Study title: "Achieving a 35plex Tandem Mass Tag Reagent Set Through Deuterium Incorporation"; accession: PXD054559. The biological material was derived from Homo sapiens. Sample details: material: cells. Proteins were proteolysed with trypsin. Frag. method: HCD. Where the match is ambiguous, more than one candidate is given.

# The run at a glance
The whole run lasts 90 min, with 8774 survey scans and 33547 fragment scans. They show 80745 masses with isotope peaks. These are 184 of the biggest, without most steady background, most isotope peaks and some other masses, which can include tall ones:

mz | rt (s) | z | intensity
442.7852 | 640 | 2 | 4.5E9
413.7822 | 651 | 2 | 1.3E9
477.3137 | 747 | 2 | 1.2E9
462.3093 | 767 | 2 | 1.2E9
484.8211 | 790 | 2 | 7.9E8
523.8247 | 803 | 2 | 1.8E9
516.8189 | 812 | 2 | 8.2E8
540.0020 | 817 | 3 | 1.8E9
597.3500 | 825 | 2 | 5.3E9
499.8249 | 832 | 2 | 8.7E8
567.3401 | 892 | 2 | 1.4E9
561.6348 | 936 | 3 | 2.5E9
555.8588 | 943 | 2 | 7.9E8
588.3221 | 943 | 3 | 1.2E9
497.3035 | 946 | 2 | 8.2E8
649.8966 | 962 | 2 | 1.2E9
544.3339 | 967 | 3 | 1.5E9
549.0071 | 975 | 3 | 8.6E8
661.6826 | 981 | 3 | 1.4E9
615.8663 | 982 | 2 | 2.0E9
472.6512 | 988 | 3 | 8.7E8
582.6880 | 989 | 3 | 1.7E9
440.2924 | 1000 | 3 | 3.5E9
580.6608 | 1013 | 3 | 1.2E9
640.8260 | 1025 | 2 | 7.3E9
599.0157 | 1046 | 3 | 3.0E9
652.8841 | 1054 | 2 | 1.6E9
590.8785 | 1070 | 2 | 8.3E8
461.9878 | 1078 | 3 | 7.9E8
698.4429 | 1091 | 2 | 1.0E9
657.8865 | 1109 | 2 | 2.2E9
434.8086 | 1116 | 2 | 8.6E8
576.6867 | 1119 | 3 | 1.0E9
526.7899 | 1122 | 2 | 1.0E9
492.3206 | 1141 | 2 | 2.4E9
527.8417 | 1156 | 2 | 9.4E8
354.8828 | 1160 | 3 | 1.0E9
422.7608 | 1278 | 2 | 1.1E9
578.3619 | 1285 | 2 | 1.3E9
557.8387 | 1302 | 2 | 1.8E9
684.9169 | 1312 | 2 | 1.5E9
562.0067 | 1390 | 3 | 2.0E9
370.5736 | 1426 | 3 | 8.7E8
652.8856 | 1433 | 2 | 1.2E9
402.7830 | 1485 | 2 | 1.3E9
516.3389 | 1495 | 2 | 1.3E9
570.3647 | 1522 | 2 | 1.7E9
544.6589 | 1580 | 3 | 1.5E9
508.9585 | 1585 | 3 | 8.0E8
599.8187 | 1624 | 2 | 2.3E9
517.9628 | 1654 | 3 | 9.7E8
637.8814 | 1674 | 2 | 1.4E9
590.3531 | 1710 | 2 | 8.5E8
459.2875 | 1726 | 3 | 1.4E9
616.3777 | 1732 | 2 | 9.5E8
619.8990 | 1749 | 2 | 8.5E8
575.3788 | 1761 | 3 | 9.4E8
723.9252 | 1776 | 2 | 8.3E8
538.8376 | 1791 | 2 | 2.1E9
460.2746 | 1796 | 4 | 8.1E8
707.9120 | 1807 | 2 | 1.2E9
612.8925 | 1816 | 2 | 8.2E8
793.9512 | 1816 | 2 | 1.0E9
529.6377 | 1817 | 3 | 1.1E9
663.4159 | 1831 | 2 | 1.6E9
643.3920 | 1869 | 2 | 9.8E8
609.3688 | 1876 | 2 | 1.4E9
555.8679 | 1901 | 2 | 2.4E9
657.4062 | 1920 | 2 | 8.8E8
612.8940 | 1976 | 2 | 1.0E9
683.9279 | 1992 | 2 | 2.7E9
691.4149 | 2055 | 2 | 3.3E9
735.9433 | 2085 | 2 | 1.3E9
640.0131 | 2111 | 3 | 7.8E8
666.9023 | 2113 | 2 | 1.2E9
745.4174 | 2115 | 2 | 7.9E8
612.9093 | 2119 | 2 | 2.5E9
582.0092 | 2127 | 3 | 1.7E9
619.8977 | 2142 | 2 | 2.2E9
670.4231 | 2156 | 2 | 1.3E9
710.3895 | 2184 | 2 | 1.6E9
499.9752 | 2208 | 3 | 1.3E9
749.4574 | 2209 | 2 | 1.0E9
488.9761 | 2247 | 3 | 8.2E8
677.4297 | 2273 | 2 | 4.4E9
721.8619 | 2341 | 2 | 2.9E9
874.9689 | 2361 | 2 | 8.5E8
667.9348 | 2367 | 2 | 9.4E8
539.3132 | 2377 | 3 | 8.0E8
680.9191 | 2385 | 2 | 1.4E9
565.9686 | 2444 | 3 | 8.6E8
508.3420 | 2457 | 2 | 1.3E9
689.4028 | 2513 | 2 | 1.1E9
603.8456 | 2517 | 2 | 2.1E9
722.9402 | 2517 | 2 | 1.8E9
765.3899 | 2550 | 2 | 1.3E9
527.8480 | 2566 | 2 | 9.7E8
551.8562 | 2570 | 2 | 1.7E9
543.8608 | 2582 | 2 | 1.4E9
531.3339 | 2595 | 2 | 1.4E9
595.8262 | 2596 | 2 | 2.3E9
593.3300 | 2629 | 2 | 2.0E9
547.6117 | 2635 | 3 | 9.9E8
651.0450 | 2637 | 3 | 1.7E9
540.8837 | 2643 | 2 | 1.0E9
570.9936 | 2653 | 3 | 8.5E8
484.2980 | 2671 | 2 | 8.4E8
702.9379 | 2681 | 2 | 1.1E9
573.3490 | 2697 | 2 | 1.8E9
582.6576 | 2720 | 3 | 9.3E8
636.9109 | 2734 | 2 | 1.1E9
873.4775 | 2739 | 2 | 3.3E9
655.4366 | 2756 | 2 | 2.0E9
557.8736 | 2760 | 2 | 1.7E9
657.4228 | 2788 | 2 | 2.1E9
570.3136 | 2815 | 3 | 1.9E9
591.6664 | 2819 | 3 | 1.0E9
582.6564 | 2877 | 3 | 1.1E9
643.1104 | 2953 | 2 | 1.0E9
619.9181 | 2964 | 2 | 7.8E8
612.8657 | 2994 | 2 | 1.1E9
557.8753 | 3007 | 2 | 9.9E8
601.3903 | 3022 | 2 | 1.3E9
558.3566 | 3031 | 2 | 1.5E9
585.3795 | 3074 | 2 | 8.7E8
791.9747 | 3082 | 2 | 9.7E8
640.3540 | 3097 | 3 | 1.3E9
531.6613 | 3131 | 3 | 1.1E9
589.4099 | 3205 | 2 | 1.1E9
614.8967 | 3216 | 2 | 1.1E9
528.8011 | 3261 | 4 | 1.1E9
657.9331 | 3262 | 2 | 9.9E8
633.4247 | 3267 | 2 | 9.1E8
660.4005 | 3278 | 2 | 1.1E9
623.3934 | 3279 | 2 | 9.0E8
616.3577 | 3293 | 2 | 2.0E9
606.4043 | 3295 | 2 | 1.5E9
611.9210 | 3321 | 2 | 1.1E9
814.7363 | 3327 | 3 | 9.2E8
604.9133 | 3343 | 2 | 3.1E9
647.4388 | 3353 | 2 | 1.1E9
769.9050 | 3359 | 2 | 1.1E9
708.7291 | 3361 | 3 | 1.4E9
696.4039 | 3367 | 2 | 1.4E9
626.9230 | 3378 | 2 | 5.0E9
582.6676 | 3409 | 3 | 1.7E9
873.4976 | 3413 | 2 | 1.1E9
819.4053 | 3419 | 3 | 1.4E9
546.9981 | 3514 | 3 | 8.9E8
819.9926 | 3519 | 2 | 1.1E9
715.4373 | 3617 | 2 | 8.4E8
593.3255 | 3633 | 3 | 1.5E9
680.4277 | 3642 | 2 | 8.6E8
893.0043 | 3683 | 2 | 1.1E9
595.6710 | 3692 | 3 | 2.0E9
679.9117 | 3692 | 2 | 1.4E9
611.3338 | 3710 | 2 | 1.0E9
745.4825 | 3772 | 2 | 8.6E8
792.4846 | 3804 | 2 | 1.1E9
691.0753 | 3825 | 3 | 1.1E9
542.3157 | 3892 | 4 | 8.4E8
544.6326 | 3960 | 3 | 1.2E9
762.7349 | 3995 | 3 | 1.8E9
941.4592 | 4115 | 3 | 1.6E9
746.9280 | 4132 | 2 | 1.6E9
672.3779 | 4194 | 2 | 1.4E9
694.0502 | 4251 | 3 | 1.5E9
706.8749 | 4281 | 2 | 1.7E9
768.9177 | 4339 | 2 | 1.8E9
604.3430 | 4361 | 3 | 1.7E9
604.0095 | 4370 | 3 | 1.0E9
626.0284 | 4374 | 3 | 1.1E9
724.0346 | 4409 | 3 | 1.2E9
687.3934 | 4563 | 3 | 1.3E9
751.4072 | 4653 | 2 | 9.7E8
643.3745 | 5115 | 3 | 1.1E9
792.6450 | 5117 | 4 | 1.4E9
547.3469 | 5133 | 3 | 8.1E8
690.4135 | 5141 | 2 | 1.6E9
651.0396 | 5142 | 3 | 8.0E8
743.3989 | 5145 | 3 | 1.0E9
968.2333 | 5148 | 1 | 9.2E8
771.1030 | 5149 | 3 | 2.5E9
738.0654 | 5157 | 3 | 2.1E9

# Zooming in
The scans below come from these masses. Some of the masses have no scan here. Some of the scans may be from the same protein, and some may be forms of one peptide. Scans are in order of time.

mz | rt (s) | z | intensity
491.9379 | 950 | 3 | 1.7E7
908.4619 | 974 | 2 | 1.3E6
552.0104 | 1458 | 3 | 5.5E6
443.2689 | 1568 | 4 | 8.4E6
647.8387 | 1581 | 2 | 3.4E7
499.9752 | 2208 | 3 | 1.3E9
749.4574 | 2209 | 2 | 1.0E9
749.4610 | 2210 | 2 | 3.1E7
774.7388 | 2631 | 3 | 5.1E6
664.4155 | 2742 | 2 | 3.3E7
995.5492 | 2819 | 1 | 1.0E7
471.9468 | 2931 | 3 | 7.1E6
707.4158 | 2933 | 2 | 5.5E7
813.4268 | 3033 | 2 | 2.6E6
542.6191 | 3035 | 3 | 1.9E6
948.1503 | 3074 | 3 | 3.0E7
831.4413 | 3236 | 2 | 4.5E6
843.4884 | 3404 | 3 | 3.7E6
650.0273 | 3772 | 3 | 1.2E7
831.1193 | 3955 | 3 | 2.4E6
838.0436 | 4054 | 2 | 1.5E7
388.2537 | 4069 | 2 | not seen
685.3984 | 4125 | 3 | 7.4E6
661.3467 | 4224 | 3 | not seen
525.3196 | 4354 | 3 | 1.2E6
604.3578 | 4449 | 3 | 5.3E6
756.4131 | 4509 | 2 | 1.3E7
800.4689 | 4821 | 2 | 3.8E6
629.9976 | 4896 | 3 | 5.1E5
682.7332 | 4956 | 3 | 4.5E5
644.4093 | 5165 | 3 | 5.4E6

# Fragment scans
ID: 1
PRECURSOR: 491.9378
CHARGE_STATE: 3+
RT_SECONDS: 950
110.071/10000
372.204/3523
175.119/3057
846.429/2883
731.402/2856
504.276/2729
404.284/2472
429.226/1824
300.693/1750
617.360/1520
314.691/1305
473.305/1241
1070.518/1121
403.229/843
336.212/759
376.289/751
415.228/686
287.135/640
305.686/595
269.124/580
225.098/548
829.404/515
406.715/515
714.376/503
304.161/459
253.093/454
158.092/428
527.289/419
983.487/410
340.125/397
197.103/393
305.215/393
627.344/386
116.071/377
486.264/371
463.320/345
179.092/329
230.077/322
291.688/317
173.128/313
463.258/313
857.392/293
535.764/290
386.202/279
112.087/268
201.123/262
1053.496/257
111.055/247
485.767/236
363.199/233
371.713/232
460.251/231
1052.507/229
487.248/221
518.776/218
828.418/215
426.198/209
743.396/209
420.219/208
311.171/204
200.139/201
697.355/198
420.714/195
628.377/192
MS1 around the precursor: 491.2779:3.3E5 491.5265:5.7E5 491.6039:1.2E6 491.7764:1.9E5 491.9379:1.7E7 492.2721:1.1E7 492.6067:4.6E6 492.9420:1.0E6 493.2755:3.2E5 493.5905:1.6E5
Ion assignments: 175.119 y1 | 304.161 y2 | 403.229 y3 | 504.276 y4 | 617.360 y5 | 731.402 y6 | 846.429 y7 | 983.487 y8 | 1070.518 y9 | 535.764 y9++ | 404.284 b1 | 628.377 b3 | 314.691 b3++ | 743.396 b4 | 372.204 b4++ | 429.226 b5++ | 485.767 b6++ | 158.092 y1-NH3 | 287.135 y2-NH3 | 386.202 y3-NH3 | 487.248 y4-NH3 | 714.376 y6-NH3 | 828.418 y7-H2O | 829.404 y7-NH3 | 1052.507 y9-H2O | 1053.496 y9-NH3 | 473.305 b2-H2O | 305.686 b3-H2O++ | 363.199 b4-H2O++ | 420.219 b5-H2O++ | 420.714 b5-NH3++ | 527.289 b7-H2O++ | 376.289 a1 | 463.320 a2 | 486.264 precursor-NH3+++ | 173.128 internal TV-CO | 197.103 internal SH-CO | 201.123 internal TV | 225.098 internal SH | 230.077 internal DN | 253.093 internal HD | 340.125 internal SHD | 110.071 H immonium | 112.087 R-NH3 immonium | 305.215 whole tag
Best match: [TMTpro]-VSHDNLTVER 99%

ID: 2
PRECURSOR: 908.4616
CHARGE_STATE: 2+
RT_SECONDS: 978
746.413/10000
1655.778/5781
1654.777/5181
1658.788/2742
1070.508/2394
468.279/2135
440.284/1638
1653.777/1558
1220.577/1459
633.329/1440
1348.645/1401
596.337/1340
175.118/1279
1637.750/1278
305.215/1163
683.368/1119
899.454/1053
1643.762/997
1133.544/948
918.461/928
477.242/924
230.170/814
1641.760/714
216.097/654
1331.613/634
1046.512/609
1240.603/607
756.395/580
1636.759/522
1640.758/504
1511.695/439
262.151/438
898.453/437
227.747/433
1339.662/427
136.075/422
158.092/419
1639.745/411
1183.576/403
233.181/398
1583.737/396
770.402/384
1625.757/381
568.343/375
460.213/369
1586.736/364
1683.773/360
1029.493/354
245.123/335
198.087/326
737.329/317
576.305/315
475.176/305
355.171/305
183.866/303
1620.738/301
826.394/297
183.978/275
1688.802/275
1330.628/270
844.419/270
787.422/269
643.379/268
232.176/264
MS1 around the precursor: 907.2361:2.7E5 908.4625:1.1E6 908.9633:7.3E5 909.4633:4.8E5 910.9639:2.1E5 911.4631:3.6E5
Ion assignments: 175.118 y1 | 262.151 y2 | 477.242 y4 | 576.305 y5 | 633.329 y6 | 746.413 y7 | 918.461 y9 | 1046.512 y10 | 1133.544 y11 | 1220.577 y12 | 1348.645 y13 | 468.279 b1 | 596.337 b2 | 683.368 b3 | 770.402 b4 | 898.453 b5 | 1070.508 b7 | 1183.576 b8 | 1240.603 b9 | 1339.662 b10 | 158.092 y1-NH3 | 245.123 y2-NH3 | 460.213 y4-NH3 | 844.419 y8-NH3 | 1029.493 y10-NH3 | 1330.628 y13-H2O | 1331.613 y13-NH3 | 440.284 a1 | 568.343 a2 | 899.454 precursor-H2O++ | 198.087 internal QS-H2O | 216.097 internal QS | 136.075 Y immonium | 305.215 whole tag
Best match: [TMTpro]-YQSSQGDIGVSQSR 99%

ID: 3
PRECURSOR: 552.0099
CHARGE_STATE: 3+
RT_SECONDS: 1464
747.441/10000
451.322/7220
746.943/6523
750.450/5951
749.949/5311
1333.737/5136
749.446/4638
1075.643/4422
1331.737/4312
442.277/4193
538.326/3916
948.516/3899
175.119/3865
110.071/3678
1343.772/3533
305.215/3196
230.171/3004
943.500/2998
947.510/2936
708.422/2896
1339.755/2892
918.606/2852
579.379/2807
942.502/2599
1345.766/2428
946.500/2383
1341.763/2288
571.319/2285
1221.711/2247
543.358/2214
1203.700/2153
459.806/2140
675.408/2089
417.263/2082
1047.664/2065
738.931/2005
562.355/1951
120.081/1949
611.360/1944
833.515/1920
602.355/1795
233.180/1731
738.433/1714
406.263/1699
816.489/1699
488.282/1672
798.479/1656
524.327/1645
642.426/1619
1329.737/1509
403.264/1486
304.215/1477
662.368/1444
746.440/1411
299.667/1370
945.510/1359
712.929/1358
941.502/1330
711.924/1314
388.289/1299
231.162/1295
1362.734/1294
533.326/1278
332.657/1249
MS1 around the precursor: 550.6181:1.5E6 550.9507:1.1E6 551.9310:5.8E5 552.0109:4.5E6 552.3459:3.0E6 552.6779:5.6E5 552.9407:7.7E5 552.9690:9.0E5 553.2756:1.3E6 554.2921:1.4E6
Ion assignments: 451.322 y1 | 579.379 y2 | 708.422 y3 | 231.162 b1++ | 833.515 b5 | 417.263 b5++ | 1075.643 b7 | 538.326 b7++ | 1203.700 b8 | 602.355 b8++ | 562.355 y2-NH3 | 543.358 b2-NH3 | 642.426 b3-NH3 | 816.489 b5-NH3 | 305.215 whole tag
Best match: [TMTpro]-RVVSSIEQK[TMTpro] 98%

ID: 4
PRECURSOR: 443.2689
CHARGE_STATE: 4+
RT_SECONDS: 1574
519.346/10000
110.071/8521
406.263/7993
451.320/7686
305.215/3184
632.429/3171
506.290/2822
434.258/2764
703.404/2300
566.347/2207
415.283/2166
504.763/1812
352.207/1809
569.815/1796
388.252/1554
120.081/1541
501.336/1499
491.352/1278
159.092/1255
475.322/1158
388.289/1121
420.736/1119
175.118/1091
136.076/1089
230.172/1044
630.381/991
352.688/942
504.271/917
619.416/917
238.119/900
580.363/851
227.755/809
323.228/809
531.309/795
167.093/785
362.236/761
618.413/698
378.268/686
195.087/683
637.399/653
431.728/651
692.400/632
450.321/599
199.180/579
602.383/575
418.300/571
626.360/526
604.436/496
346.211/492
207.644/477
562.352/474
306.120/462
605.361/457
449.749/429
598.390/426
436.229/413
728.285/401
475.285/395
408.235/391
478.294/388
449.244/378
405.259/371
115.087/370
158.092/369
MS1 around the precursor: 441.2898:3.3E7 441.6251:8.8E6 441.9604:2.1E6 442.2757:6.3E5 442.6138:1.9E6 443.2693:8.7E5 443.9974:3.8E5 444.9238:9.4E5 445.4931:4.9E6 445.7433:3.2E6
Ion assignments: 451.320 y1 | 566.347 y2 | 703.404 y3 | 352.207 y3++ | 420.736 y4++ | 449.244 y5++ | 569.815 y7++ | 626.360 y8++ | 406.263 b1 | 519.346 b2 | 632.429 b3 | 504.271 y6-H2O++ | 504.763 y6-NH3++ | 501.336 b2-H2O | 378.268 a1 | 491.352 a2 | 604.436 a3 | 167.093 internal GH-CO | 195.087 internal GH | 436.229 internal LQGH | 110.071 H immonium | 305.215 whole tag | 449.749 y5++ 13C
Best match: [TMTpro]-TLLLQGHHDK[TMTpro] 99%

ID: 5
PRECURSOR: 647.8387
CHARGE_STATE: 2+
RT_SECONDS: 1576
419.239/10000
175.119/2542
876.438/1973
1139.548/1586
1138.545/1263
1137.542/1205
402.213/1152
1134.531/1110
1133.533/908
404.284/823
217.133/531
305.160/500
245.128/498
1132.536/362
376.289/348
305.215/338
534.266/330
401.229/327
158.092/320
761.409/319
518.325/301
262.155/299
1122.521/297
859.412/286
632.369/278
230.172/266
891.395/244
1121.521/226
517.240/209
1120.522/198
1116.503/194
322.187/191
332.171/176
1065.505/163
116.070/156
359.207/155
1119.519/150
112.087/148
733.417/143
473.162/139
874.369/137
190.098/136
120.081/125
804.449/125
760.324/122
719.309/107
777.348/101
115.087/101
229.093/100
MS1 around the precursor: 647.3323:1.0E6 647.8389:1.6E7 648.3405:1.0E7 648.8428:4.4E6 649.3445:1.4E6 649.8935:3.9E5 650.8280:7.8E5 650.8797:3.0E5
Ion assignments: 175.119 y1 | 322.187 y2 | 419.239 y3 | 534.266 y4 | 777.348 y6 | 891.395 y7 | 404.284 b1 | 518.325 b2 | 632.369 b3 | 761.409 b4 | 876.438 b5 | 158.092 y1-NH3 | 305.160 y2-NH3 | 401.229 y3-H2O | 402.213 y3-NH3 | 517.240 y4-NH3 | 760.324 y6-NH3 | 874.369 y7-NH3 | 859.412 b5-NH3 | 376.289 a1 | 733.417 a4 | 217.133 internal PF-CO | 229.093 internal NN | 245.128 internal PF | 473.162 internal NNED | 112.087 R-NH3 immonium | 120.081 F immonium | 305.215 whole tag
Best match: [TMTpro]-VNNEDPFR 99%

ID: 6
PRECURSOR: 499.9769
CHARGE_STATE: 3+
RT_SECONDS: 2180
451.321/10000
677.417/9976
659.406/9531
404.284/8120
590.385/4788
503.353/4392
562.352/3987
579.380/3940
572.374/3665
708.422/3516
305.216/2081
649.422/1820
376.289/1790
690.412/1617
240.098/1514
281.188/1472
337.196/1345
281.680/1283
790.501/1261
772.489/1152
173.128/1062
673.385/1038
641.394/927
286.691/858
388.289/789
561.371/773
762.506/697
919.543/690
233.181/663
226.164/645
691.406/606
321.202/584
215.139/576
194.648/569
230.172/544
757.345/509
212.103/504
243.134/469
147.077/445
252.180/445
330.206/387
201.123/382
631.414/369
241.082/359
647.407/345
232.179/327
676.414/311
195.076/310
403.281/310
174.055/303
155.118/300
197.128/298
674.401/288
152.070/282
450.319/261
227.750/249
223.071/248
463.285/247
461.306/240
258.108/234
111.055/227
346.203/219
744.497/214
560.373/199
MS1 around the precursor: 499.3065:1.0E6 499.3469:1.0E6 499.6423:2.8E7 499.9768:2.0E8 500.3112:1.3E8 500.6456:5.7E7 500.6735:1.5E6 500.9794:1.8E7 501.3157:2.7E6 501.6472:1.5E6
Compared with scan 3, the neutral mass is about 156.10 Da lighter. Recurring here: that scan's y1, y2 and y3. Shifted by that mass: scan 3's b5 to 677.417 (b4 here), b7 to 919.543 (b6 here).
Ion assignments: 451.321 y1 | 226.164 y1++ | 579.380 y2 | 708.422 y3 | 404.284 b1 | 503.353 b2 | 590.385 b3 | 677.417 b4 | 790.501 b5 | 919.543 b6 | 561.371 y2-H2O | 562.352 y2-NH3 | 281.680 y2-NH3++ | 690.412 y3-H2O | 346.203 y3-NH3++ | 572.374 b3-H2O | 659.406 b4-H2O | 772.489 b5-H2O | 376.289 a1 | 649.422 a4 | 762.506 a5 | 173.128 internal SI-CO | 201.123 internal SI | 215.139 internal IE-CO | 240.098 internal EQ-H2O | 243.134 internal IE | 258.108 internal EQ | 305.216 whole tag
Best match: [TMTpro]-VVSSIEQK[TMTpro] 99%

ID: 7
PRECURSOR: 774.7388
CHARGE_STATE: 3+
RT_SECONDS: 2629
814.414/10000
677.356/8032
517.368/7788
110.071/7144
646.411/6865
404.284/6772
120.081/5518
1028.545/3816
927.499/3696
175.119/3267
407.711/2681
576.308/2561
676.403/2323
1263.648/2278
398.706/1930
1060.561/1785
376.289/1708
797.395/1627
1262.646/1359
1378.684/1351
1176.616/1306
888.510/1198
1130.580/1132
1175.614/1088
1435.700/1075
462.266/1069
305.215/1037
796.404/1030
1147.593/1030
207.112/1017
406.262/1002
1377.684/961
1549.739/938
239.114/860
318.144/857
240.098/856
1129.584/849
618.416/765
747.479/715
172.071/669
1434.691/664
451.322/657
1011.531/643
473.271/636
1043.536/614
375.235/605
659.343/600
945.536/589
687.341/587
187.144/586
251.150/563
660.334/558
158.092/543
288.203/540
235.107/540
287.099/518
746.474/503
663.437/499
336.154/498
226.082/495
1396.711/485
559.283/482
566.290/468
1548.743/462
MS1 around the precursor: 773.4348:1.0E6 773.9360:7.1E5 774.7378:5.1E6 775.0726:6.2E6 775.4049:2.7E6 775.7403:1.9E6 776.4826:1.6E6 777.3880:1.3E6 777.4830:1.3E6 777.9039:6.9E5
Ion assignments: 175.119 y1 | 288.203 y2 | 375.235 y3 | 462.266 y4 | 576.308 y5 | 677.356 y6 | 814.414 y7 | 407.711 y7++ | 927.499 y8 | 1028.545 y9 | 1175.614 y10 | 1262.646 y11 | 1377.684 y12 | 1434.691 y13 | 1548.743 y14 | 404.284 b1 | 517.368 b2 | 646.411 b3 | 888.510 b5 | 945.536 b6 | 1060.561 b7 | 1147.593 b8 | 158.092 y1-NH3 | 559.283 y5-NH3 | 659.343 y6-H2O | 660.334 y6-NH3 | 796.404 y7-H2O | 797.395 y7-NH3 | 398.706 y7-H2O++ | 1011.531 y9-NH3 | 1043.536 b7-NH3 | 1129.584 b8-H2O | 1378.684 b10-NH3 | 376.289 a1 | 618.416 a3 | 172.071 internal NG | 207.112 internal SF-CO | 235.107 internal SF | 239.114 internal HT | 251.150 internal IH | 287.099 internal NGD | 318.144 internal SFT-H2O | 336.154 internal SFT | 110.071 H immonium | 120.081 F immonium | 305.215 whole tag | 1130.580 b8-H2O 13C | 1176.616 y10 13C | 1435.700 y13 13C
Best match: [TMTpro]-VIEQNGDSFTIHTNSSLR 99%

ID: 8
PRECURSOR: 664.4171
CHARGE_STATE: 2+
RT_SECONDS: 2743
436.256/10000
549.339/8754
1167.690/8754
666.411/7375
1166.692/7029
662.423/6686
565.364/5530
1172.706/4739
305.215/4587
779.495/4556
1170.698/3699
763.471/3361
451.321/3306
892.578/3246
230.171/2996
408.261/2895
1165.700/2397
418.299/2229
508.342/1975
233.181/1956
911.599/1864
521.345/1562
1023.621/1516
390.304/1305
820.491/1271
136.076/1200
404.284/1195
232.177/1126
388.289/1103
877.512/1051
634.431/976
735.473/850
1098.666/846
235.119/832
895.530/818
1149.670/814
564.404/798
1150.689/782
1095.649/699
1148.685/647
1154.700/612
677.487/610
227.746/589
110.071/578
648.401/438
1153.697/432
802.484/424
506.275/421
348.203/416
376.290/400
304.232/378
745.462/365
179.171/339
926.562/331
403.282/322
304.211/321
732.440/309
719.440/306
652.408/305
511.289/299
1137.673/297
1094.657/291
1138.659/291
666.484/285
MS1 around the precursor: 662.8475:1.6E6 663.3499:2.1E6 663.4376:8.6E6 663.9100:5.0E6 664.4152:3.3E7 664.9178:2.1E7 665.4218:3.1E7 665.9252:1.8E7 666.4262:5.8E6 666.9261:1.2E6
Ion assignments: 451.321 y1 | 508.342 y2 | 565.364 y3 | 666.411 y4 | 779.495 y5 | 892.578 y6 | 436.256 b1 | 549.339 b2 | 662.423 b3 | 763.471 b4 | 820.491 b5 | 877.512 b6 | 648.401 y4-H2O | 745.462 b4-H2O | 802.484 b5-H2O | 408.261 a1 | 521.345 a2 | 634.431 a3 | 735.473 a4 | 305.215 whole tag
Best match: [TMTpro]-MLLTGGK[TMTpro] 99%

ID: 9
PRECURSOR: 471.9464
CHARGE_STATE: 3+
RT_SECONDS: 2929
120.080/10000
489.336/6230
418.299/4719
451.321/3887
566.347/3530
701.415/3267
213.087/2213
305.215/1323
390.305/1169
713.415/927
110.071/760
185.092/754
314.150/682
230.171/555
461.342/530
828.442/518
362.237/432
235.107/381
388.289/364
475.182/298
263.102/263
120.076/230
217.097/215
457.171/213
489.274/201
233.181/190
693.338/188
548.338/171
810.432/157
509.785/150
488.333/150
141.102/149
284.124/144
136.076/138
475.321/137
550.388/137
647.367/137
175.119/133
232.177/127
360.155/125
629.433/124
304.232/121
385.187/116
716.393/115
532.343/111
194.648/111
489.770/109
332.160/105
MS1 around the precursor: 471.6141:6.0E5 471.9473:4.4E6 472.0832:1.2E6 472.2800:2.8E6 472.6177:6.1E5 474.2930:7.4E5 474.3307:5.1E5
Ion assignments: 451.321 y1 | 566.347 y2 | 713.415 y3 | 828.442 y4 | 418.299 b1 | 489.336 b2 | 701.415 b4 | 548.338 y2-H2O | 810.432 y4-H2O | 489.770 y6-H2O++ | 390.305 a1 | 461.342 a2 | 185.092 internal PD-CO | 213.087 internal PD | 235.107 internal DF-CO | 263.102 internal DF | 284.124 internal APD | 360.155 internal PDF | 475.182 internal PDFD | 120.080 F immonium | 305.215 whole tag
Best match: [TMTpro]-LAPDFDK[TMTpro] 99%

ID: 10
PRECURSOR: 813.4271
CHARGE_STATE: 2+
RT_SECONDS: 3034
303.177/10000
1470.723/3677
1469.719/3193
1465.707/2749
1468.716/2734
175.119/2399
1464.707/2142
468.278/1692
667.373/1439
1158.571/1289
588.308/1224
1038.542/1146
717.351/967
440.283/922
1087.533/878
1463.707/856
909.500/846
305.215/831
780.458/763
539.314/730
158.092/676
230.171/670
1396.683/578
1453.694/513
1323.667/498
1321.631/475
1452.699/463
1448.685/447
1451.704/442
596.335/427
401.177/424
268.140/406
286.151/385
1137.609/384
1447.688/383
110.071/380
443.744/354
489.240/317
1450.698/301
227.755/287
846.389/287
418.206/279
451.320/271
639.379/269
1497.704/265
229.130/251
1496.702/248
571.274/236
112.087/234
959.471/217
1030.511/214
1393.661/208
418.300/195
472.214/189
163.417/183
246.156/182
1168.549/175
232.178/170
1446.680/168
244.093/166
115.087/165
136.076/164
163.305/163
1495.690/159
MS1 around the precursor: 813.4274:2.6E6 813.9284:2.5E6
Ion assignments: 175.119 y1 | 246.156 y2 | 303.177 y3 | 418.206 y4 | 489.240 y5 | 588.308 y6 | 717.351 y7 | 846.389 y8 | 959.471 y9 | 1030.511 y10 | 1087.533 y11 | 1158.571 y12 | 468.278 b1 | 539.314 b2 | 596.335 b3 | 667.373 b4 | 780.458 b5 | 909.500 b6 | 1038.542 b7 | 1137.609 b8 | 1323.667 b10 | 158.092 y1-NH3 | 229.130 y2-NH3 | 286.151 y3-NH3 | 401.177 y4-NH3 | 472.214 y5-NH3 | 440.283 a1 | 639.379 a4 | 244.093 internal ADG | 112.087 R-NH3 immonium | 136.076 Y immonium | 305.215 whole tag
Best match: [TMTpro]-YAGALEEVADGAR 99%

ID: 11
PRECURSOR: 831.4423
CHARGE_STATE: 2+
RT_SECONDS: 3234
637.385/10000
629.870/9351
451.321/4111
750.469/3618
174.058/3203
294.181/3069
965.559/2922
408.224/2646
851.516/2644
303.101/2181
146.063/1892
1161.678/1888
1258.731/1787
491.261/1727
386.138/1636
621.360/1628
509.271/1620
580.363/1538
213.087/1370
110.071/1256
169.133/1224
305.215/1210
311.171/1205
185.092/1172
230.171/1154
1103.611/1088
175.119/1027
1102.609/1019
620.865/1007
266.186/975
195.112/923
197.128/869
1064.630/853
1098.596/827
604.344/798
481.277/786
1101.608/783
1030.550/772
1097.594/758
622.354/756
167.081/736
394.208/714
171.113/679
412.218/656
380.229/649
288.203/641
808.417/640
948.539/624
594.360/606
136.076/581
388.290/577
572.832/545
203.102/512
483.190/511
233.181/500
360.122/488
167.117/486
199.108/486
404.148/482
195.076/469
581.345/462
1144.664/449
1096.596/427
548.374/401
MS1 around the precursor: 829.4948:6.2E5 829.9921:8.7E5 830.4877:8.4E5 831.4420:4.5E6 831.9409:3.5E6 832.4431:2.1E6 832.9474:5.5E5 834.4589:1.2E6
Ion assignments: 451.321 y1 | 580.363 y2 | 637.385 y3 | 750.469 y4 | 851.516 y5 | 965.559 y6 | 1064.630 y7 | 1161.678 y8 | 581.345 y8++ | 1258.731 y9 | 629.870 y9++ | 174.058 b1 | 303.101 b2 | 404.148 b3 | 948.539 y6-NH3 | 1144.664 y8-NH3 | 572.832 y8-NH3++ | 620.865 y9-H2O++ | 621.360 y9-NH3++ | 386.138 b3-H2O | 483.190 b4-H2O | 146.063 a1 | 167.117 internal PP-CO | 169.133 internal PV-CO | 171.113 internal IG | 195.112 internal PP | 197.128 internal PV | 199.108 internal TP | 294.181 internal PPV | 311.171 internal PVN | 408.224 internal PPVN | 412.218 internal PVNT | 509.271 internal PPVNT | 622.354 internal PPVNTI | 305.215 whole tag
Best match: [Acetyl]-METPPVNTIGEK[TMTpro] 99%

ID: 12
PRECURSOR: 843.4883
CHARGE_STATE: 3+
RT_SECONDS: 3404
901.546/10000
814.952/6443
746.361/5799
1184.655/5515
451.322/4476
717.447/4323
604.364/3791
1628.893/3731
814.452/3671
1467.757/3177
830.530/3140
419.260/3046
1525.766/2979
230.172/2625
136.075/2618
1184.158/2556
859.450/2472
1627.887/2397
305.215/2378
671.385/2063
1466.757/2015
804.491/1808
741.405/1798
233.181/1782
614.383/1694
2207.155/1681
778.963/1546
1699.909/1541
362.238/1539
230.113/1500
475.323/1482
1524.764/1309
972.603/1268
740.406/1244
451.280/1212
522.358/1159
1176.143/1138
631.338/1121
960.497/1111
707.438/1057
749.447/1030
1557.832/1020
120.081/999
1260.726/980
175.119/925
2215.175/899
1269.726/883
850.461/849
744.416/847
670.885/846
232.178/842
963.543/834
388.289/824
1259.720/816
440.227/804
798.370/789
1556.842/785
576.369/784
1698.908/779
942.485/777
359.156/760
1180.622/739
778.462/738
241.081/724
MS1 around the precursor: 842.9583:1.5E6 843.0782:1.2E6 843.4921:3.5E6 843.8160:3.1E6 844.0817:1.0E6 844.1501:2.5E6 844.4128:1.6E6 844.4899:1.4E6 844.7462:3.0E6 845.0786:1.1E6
Ion assignments: 451.322 y1 | 522.358 y2 | 707.438 y4 | 804.491 y5 | 901.546 y6 | 451.280 y6++ | 1269.726 y9 | 670.885 y10++ | 1556.842 y12 | 1698.908 y14 | 362.238 b1 | 475.323 b2 | 604.364 b3 | 717.447 b4 | 830.530 b5 | 972.603 b7 | 1259.720 b10 | 1627.887 b13 | 814.452 b13++ | 576.369 a3 | 230.113 internal AAS | 359.156 internal AASE | 440.227 internal APRD | 305.215 whole tag | 814.952 b13++ 13C | 1260.726 b10 13C | 1557.832 y12 13C | 1628.893 b13 13C | 1699.909 y14 13C
Best match: [TMTpro]-GLELLAASEAPRDPPGQAK[TMTpro] 90%

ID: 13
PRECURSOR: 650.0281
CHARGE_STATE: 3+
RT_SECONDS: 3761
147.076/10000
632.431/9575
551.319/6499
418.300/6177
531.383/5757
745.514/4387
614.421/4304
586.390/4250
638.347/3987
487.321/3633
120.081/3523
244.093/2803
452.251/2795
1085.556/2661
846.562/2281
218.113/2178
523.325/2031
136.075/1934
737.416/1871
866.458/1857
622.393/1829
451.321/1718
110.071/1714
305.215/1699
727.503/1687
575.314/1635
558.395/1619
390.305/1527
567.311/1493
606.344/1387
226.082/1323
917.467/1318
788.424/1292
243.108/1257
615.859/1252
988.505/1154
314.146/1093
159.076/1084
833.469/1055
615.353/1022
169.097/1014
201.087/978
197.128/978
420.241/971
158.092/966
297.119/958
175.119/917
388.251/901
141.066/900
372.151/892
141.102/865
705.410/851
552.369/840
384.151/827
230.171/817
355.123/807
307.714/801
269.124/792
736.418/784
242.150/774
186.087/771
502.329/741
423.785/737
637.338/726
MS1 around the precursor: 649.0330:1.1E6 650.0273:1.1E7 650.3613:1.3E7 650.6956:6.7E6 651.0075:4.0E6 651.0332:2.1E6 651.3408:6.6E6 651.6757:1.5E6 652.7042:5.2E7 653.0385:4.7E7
Ion assignments: 147.076 y1 | 218.113 y2 | 418.300 b1 | 531.383 b2 | 632.431 b3 | 745.514 b4 | 846.562 b5 | 201.087 y2-NH3 | 314.146 y3-H2O | 614.421 b3-H2O | 727.503 b4-H2O | 390.305 a1 | 372.151 internal QDQ | 305.215 whole tag
Best match: [TMTpro]-IITITGTQDQIQNAQ 99%

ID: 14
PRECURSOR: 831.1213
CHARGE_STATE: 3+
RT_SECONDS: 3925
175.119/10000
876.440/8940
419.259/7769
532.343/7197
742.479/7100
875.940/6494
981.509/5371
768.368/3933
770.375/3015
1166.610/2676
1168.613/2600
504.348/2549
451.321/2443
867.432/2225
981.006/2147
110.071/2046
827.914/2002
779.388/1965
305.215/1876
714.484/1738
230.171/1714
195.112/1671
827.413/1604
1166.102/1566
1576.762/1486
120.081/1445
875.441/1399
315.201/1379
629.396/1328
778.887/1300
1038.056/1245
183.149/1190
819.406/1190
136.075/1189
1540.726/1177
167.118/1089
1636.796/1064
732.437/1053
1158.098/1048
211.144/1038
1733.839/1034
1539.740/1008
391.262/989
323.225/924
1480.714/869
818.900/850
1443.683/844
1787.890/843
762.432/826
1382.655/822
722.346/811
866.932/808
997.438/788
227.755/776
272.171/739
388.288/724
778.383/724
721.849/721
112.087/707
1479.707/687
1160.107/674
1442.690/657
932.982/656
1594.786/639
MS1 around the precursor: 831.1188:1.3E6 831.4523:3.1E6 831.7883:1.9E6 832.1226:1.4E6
Ion assignments: 175.119 y1 | 768.368 y6 | 997.438 y9 | 778.383 y14++ | 875.441 y16++ | 419.259 b1 | 532.343 b2 | 629.396 b3 | 742.479 b4 | 866.932 y16-NH3++ | 391.262 a1 | 504.348 a2 | 714.484 a4 | 112.087 R-NH3 immonium | 136.075 Y immonium | 305.215 whole tag | 778.887 y14++ 13C | 779.388 y14++ 13C2
Best match: [TMTpro]-NLPLPPPPPPR[Methyl]GGDLMAYDR 35%

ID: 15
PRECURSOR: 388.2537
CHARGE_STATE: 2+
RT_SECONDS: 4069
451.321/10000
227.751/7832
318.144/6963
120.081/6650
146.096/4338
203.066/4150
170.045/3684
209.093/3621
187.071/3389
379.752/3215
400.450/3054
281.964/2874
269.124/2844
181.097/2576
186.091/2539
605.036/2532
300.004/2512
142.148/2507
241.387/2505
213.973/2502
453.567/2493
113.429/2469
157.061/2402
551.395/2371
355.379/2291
Ion assignments: no assignments
Best match: none found

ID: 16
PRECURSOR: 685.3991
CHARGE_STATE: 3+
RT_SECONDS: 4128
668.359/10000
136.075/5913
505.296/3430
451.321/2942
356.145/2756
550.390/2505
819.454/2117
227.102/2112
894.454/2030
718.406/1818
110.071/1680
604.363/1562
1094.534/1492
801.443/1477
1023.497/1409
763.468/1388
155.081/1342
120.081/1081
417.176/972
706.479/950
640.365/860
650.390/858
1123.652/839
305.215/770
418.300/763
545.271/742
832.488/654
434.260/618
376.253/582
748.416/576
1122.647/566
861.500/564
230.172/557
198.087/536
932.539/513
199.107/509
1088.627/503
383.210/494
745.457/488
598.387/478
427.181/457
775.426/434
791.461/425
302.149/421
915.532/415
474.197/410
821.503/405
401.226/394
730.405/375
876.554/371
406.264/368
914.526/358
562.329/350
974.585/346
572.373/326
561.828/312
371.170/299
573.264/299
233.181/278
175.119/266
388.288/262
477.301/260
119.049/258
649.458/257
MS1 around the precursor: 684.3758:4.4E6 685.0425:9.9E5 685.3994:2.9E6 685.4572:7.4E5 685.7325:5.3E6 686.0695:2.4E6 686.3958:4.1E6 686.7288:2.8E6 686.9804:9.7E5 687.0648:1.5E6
Ion assignments: 451.321 y1 | 550.390 y2 | 649.458 y3 | 706.479 y4 | 821.503 y5 | 1122.647 y8 | 561.828 y8++ | 376.253 b1 | 505.296 b2 | 604.363 b3 | 718.406 b4 | 819.454 b5 | 932.539 b6 | 801.443 b5-H2O | 914.526 b6-H2O | 477.301 a2 | 791.461 a5 | 302.149 internal PGF | 417.176 internal PGFD | 474.197 internal PGFDG | 573.264 internal PGFDGV | 120.081 F immonium | 305.215 whole tag | 562.329 y8++ 13C | 915.532 b6-H2O 13C
Best match: [TMTpro]-AEVNTIPGFDGVVK[TMTpro] 99%

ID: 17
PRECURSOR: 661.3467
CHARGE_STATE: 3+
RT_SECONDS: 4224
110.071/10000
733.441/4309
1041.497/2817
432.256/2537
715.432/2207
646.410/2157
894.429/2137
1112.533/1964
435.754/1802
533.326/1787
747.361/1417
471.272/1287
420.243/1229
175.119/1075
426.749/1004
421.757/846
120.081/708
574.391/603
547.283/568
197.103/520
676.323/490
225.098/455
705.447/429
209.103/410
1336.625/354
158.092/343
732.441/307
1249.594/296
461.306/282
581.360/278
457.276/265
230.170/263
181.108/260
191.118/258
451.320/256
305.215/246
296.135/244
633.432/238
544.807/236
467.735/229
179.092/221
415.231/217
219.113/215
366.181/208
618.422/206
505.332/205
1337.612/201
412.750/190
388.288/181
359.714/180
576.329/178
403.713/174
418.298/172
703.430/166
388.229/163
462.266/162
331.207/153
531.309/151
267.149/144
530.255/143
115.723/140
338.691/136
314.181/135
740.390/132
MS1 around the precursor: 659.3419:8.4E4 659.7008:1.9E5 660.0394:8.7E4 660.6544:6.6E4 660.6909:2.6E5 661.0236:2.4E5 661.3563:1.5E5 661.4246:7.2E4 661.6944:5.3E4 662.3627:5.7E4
Ion assignments: 175.119 y1 | 331.207 y3 | 432.256 y4 | 547.283 y5 | 676.323 y6 | 747.361 y7 | 894.429 y8 | 1041.497 y9 | 1112.533 y10 | 1249.594 y11 | 1336.625 y12 | 420.243 b1 | 533.326 b2 | 646.410 b3 | 733.441 b4 | 435.754 b5++ | 471.272 b6++ | 544.807 b7++ | 158.092 y1-NH3 | 314.181 y3-NH3 | 415.231 y4-NH3 | 530.255 y5-NH3 | 715.432 b4-H2O | 426.749 b5-H2O++ | 462.266 b6-H2O++ | 505.332 a2 | 705.447 a4 | 181.108 internal HA-CO | 191.118 internal AF-CO | 197.103 internal SH-CO | 209.103 internal HA | 219.113 internal AF | 225.098 internal SH | 296.135 internal SHA | 366.181 internal AFF | 110.071 H immonium | 120.081 F immonium | 305.215 whole tag
Best match: [TMTpro]-DLLSHAFFAEDTGVR 99%

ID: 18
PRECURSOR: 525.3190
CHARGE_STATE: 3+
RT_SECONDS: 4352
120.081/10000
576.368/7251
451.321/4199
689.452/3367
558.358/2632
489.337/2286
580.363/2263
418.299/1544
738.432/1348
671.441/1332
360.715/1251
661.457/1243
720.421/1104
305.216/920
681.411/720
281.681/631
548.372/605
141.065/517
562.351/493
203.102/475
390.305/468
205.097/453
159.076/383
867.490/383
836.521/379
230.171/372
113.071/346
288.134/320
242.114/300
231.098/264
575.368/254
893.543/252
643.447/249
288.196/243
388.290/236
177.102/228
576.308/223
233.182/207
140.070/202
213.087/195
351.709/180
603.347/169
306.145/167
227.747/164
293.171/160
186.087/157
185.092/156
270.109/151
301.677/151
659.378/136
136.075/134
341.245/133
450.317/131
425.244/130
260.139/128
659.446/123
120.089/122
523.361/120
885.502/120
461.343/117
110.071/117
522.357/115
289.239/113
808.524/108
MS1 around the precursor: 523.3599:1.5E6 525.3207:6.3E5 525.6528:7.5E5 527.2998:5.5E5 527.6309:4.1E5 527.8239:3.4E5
Ion assignments: 451.321 y1 | 580.363 y2 | 681.411 y3 | 738.432 y4 | 885.502 y5 | 418.299 b1 | 489.337 b2 | 576.368 b3 | 689.452 b4 | 836.521 b5 | 893.543 b6 | 562.351 y2-H2O | 281.681 y2-H2O++ | 720.421 y4-H2O | 360.715 y4-H2O++ | 867.490 y5-H2O | 558.358 b3-H2O | 671.441 b4-H2O | 390.305 a1 | 461.343 a2 | 548.372 a3 | 661.457 a4 | 808.524 a5 | 141.065 internal AS-H2O | 159.076 internal AS | 177.102 internal FG-CO | 203.102 internal TE-CO | 205.097 internal FG | 213.087 internal TE-H2O | 231.098 internal TE | 288.134 internal FGT-H2O | 306.145 internal FGT | 120.081 F immonium | 305.216 whole tag
Best match: [TMTpro]-LASIFGTEK[TMTpro] 99%

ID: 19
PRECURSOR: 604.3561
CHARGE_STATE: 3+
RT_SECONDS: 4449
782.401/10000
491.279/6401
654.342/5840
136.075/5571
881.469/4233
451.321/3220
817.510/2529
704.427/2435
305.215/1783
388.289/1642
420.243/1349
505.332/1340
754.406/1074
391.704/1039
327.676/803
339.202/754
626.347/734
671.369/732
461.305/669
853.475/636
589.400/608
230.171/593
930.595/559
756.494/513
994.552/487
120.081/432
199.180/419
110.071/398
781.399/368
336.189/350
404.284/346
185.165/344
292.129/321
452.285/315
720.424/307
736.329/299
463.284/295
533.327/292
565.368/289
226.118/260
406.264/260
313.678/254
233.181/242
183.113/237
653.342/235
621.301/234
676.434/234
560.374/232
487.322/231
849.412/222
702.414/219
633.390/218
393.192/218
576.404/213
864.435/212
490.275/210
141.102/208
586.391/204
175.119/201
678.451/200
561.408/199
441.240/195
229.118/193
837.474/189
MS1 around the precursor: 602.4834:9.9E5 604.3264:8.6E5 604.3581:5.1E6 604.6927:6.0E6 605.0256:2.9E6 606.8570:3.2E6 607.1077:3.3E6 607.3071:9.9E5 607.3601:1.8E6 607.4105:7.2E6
Ion assignments: 451.321 y1 | 704.427 y4 | 817.510 y5 | 930.595 y6 | 420.243 b1 | 491.279 b2 | 654.342 b3 | 782.401 b4 | 881.469 b5 | 994.552 b6 | 589.400 y3-H2O | 864.435 b5-NH3 | 463.284 a2 | 626.347 a3 | 754.406 a4 | 853.475 a5 | 292.129 internal YQ | 136.075 Y immonium | 305.215 whole tag
Best match: [TMTpro]-DAYQVILD[Dehydrated]GVK[TMTpro] 60%

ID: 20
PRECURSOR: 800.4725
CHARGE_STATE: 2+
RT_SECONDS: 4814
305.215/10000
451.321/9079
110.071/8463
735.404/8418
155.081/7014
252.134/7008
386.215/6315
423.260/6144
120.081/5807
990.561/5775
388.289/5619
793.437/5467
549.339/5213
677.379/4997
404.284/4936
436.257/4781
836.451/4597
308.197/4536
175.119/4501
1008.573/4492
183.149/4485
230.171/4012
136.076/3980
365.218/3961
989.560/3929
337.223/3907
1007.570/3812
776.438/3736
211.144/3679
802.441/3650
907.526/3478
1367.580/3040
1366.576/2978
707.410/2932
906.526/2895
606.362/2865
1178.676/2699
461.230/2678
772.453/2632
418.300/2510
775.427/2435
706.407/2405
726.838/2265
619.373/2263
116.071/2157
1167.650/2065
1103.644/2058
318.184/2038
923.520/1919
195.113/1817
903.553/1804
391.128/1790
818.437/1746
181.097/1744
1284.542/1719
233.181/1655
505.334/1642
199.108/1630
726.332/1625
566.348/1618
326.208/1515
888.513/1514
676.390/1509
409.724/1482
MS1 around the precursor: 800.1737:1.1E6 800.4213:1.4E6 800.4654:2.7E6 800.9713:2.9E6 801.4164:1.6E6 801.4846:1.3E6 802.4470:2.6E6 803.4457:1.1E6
Ion assignments: 116.071 y1 | 326.208 y3 | 423.260 y4 | 404.284 b1 | 505.334 b2 | 619.373 b3 | 706.407 b4 | 793.437 b5 | 906.526 b6 | 1007.570 b7 | 211.144 y2-H2O | 308.197 y3-H2O | 775.427 b5-H2O | 888.513 b6-H2O | 989.560 b7-H2O | 1103.644 b8-NH3 | 252.134 internal GPP | 365.218 internal IGPP | 305.215 whole tag | 1008.573 b7 13C
Best match: [TMTpro]-VTNSSITIGPPLP 90%

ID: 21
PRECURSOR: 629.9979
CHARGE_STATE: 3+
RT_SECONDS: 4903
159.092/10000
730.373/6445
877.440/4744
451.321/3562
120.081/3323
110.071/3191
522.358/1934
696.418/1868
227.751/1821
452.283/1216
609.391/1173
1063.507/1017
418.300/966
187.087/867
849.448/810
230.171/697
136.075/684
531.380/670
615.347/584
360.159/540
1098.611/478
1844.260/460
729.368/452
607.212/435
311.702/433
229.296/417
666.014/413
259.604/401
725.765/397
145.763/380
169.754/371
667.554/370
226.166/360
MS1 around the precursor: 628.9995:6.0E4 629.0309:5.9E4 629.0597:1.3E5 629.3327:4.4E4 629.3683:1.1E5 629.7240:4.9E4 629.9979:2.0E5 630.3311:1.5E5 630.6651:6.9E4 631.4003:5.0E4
Ion assignments: 451.321 y1 | 226.166 y1++ | 522.358 y2 | 609.391 y3 | 696.418 y4 | 452.283 b1 | 615.347 b2 | 730.373 b3 | 877.440 b4 | 849.448 a4 | 120.081 F immonium | 136.075 Y immonium | 159.092 W immonium
Best match: [TMTpro]-FYDFWESSAK[TMTpro] 99%

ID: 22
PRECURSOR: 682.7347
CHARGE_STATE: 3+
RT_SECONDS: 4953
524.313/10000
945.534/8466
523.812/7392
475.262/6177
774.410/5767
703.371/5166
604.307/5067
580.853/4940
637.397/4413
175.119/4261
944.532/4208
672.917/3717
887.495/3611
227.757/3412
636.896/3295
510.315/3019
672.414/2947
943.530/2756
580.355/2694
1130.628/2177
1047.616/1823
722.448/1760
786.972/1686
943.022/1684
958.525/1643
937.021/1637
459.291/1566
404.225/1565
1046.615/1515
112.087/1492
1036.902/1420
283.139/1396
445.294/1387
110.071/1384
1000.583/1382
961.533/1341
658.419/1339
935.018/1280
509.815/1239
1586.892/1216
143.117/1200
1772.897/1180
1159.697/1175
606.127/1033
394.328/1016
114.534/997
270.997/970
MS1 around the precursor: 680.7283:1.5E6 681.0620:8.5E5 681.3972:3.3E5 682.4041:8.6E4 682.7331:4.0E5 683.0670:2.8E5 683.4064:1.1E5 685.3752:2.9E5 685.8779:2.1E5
Ion assignments: 175.119 y1 | 404.225 y4 | 475.262 y5 | 604.307 y6 | 703.371 y7 | 774.410 y8 | 887.495 y9 | 1000.583 y10 | 459.291 b5++ | 1046.615 b6 | 523.812 b6++ | 1159.697 b7 | 580.355 b7++ | 636.896 b8++ | 672.414 b9++ | 658.419 b3-NH3 | 112.087 R-NH3 immonium | 637.397 b8++ 13C | 672.917 b9++ 13C | 1047.616 b6 13C
Best match: [TMTpro]-RLTLEELLAVEAGATR 99%

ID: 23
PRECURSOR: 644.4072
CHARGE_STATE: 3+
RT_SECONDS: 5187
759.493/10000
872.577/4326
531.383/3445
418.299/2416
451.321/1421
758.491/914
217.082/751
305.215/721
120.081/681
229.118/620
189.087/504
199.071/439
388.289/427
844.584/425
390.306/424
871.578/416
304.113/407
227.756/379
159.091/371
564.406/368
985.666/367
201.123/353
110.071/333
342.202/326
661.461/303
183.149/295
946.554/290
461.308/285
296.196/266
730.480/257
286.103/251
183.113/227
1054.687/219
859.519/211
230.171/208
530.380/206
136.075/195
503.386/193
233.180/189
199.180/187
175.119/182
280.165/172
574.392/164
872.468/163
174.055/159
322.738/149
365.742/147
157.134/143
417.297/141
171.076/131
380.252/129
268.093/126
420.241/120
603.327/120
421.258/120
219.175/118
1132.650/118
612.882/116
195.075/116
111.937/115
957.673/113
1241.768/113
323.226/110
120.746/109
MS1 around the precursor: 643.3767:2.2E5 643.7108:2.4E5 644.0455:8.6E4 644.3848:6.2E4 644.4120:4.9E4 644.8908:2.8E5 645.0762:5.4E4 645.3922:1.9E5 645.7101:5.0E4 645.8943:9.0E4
Ion assignments: 451.321 y1 | 564.406 y2 | 661.461 y3 | 730.480 y4 | 365.742 y4++ | 859.519 y5 | 946.554 y6 | 418.299 b1 | 531.383 b2 | 759.493 b4 | 872.577 b5 | 985.666 b6 | 421.258 y5-H2O++ | 1054.687 b7-H2O | 390.306 a1 | 503.386 a2 | 844.584 a5 | 957.673 a6 | 171.076 internal ES[Dehydrated]-CO | 183.113 internal IS-H2O | 189.087 internal SE-CO | 199.071 internal ES[Dehydrated] | 201.123 internal IS | 217.082 internal SE | 229.118 internal LD | 268.093 internal SES[Dehydrated]-H2O | 280.165 internal S[Dehydrated]PI | 286.103 internal SES[Dehydrated] | 342.202 internal ILD | 305.215 whole tag
Best match: [TMTpro]-IILDLISES[Dehydrated]PIK[TMTpro] 80%; else [TMTpro]-IILDLIS[Dehydrated]ESPIK[TMTpro] 5%
These differ only in where the modification sits.

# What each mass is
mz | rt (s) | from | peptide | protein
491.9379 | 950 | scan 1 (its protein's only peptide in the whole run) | [TMTpro]-VSHDNLTVER | MID1 (rests on one peptide)
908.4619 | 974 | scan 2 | [TMTpro]-YQSSQGDIGVSQSR | TANC2
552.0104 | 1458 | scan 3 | [TMTpro]-RVVSSIEQK[TMTpro] | YWHAZ
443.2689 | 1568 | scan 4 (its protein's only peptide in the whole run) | [TMTpro]-TLLLQGHHDK[TMTpro] | WDFY1 (rests on one peptide)
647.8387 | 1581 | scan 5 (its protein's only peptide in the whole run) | [TMTpro]-VNNEDPFR | EPS15 (rests on one peptide)
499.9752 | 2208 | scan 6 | [TMTpro]-VVSSIEQK[TMTpro] | YWHAZ
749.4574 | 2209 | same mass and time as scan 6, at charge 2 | [TMTpro]-VVSSIEQK[TMTpro] | YWHAZ
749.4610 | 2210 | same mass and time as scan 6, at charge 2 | [TMTpro]-VVSSIEQK[TMTpro] | YWHAZ
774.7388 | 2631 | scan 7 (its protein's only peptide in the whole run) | [TMTpro]-VIEQNGDSFTIHTNSSLR | RBP7 (rests on one peptide)
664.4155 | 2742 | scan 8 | [TMTpro]-MLLTGGK[TMTpro] | TANC2
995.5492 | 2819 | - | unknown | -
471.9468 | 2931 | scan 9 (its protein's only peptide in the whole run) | [TMTpro]-LAPDFDK[TMTpro] | OPA1 (rests on one peptide)
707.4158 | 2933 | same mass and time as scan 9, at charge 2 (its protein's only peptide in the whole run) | [TMTpro]-LAPDFDK[TMTpro] | OPA1 (rests on one peptide)
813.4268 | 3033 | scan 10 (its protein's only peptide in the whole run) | [TMTpro]-YAGALEEVADGAR | DGCR6 (rests on one peptide)
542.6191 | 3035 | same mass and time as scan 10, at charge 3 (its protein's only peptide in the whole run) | [TMTpro]-YAGALEEVADGAR | DGCR6 (rests on one peptide)
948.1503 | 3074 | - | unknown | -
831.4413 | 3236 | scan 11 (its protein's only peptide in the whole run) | [Acetyl]-METPPVNTIGEK[TMTpro] | FKBPL (rests on one peptide)
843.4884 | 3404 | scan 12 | [TMTpro]-GLELLAASEAPRDPPGQAK[TMTpro] | -
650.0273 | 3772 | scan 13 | [TMTpro]-IITITGTQDQIQNAQ | HNRNPK
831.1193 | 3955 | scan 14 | [TMTpro]-NLPLPPPPPPR[Methyl]GGDLMAYDR (only a guess) | HNRNPK, if the peptide is right
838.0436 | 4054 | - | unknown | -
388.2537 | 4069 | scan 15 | unknown | -
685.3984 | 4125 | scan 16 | [TMTpro]-AEVNTIPGFDGVVK[TMTpro] | PCCA
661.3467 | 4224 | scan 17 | [TMTpro]-DLLSHAFFAEDTGVR | WNK2
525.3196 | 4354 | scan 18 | [TMTpro]-LASIFGTEK[TMTpro] | U2AF1 (or a close relative)
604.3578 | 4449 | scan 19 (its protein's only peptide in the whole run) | [TMTpro]-DAYQVILD[Dehydrated]GVK[TMTpro] (uncertain) | API5, if the peptide is right (rests on one peptide)
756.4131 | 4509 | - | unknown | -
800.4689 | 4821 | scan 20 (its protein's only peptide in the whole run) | [TMTpro]-VTNSSITIGPPLP | FBXO44 (rests on one peptide)
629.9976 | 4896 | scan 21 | [TMTpro]-FYDFWESSAK[TMTpro] | WNK2
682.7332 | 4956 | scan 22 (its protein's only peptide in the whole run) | [TMTpro]-RLTLEELLAVEAGATR | NUDT16 (rests on one peptide)
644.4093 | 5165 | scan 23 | [TMTpro]-IILDLISES[Dehydrated]PIK[TMTpro] (site uncertain) | HNRNPK

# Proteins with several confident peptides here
- Scans 2 and 8: 2 peptides of Protein TANC2 (TANC2, Q9HCD6). These scans cover residues 8-14 and 1644-1657 of its 1990 residues.
- Scans 3 and 6: 2 peptides of 14-3-3 protein zeta/delta (YWHAZ, P63104). These scans cover residues 60-68 of its 245 residues.
- Scans 13 and 23: 2 peptides of Heterogeneous nuclear ribonucleoprotein K (HNRNPK, P61978). These scans cover residues 208-219 and 434-448 of its 463 residues. Scan 14 may belong here too.
- Scans 17 and 21: 2 peptides of Serine/threonine-protein kinase WNK2 (WNK2, Q9Y3S1). These scans cover residues 257-266 and 446-460 of its 2297 residues.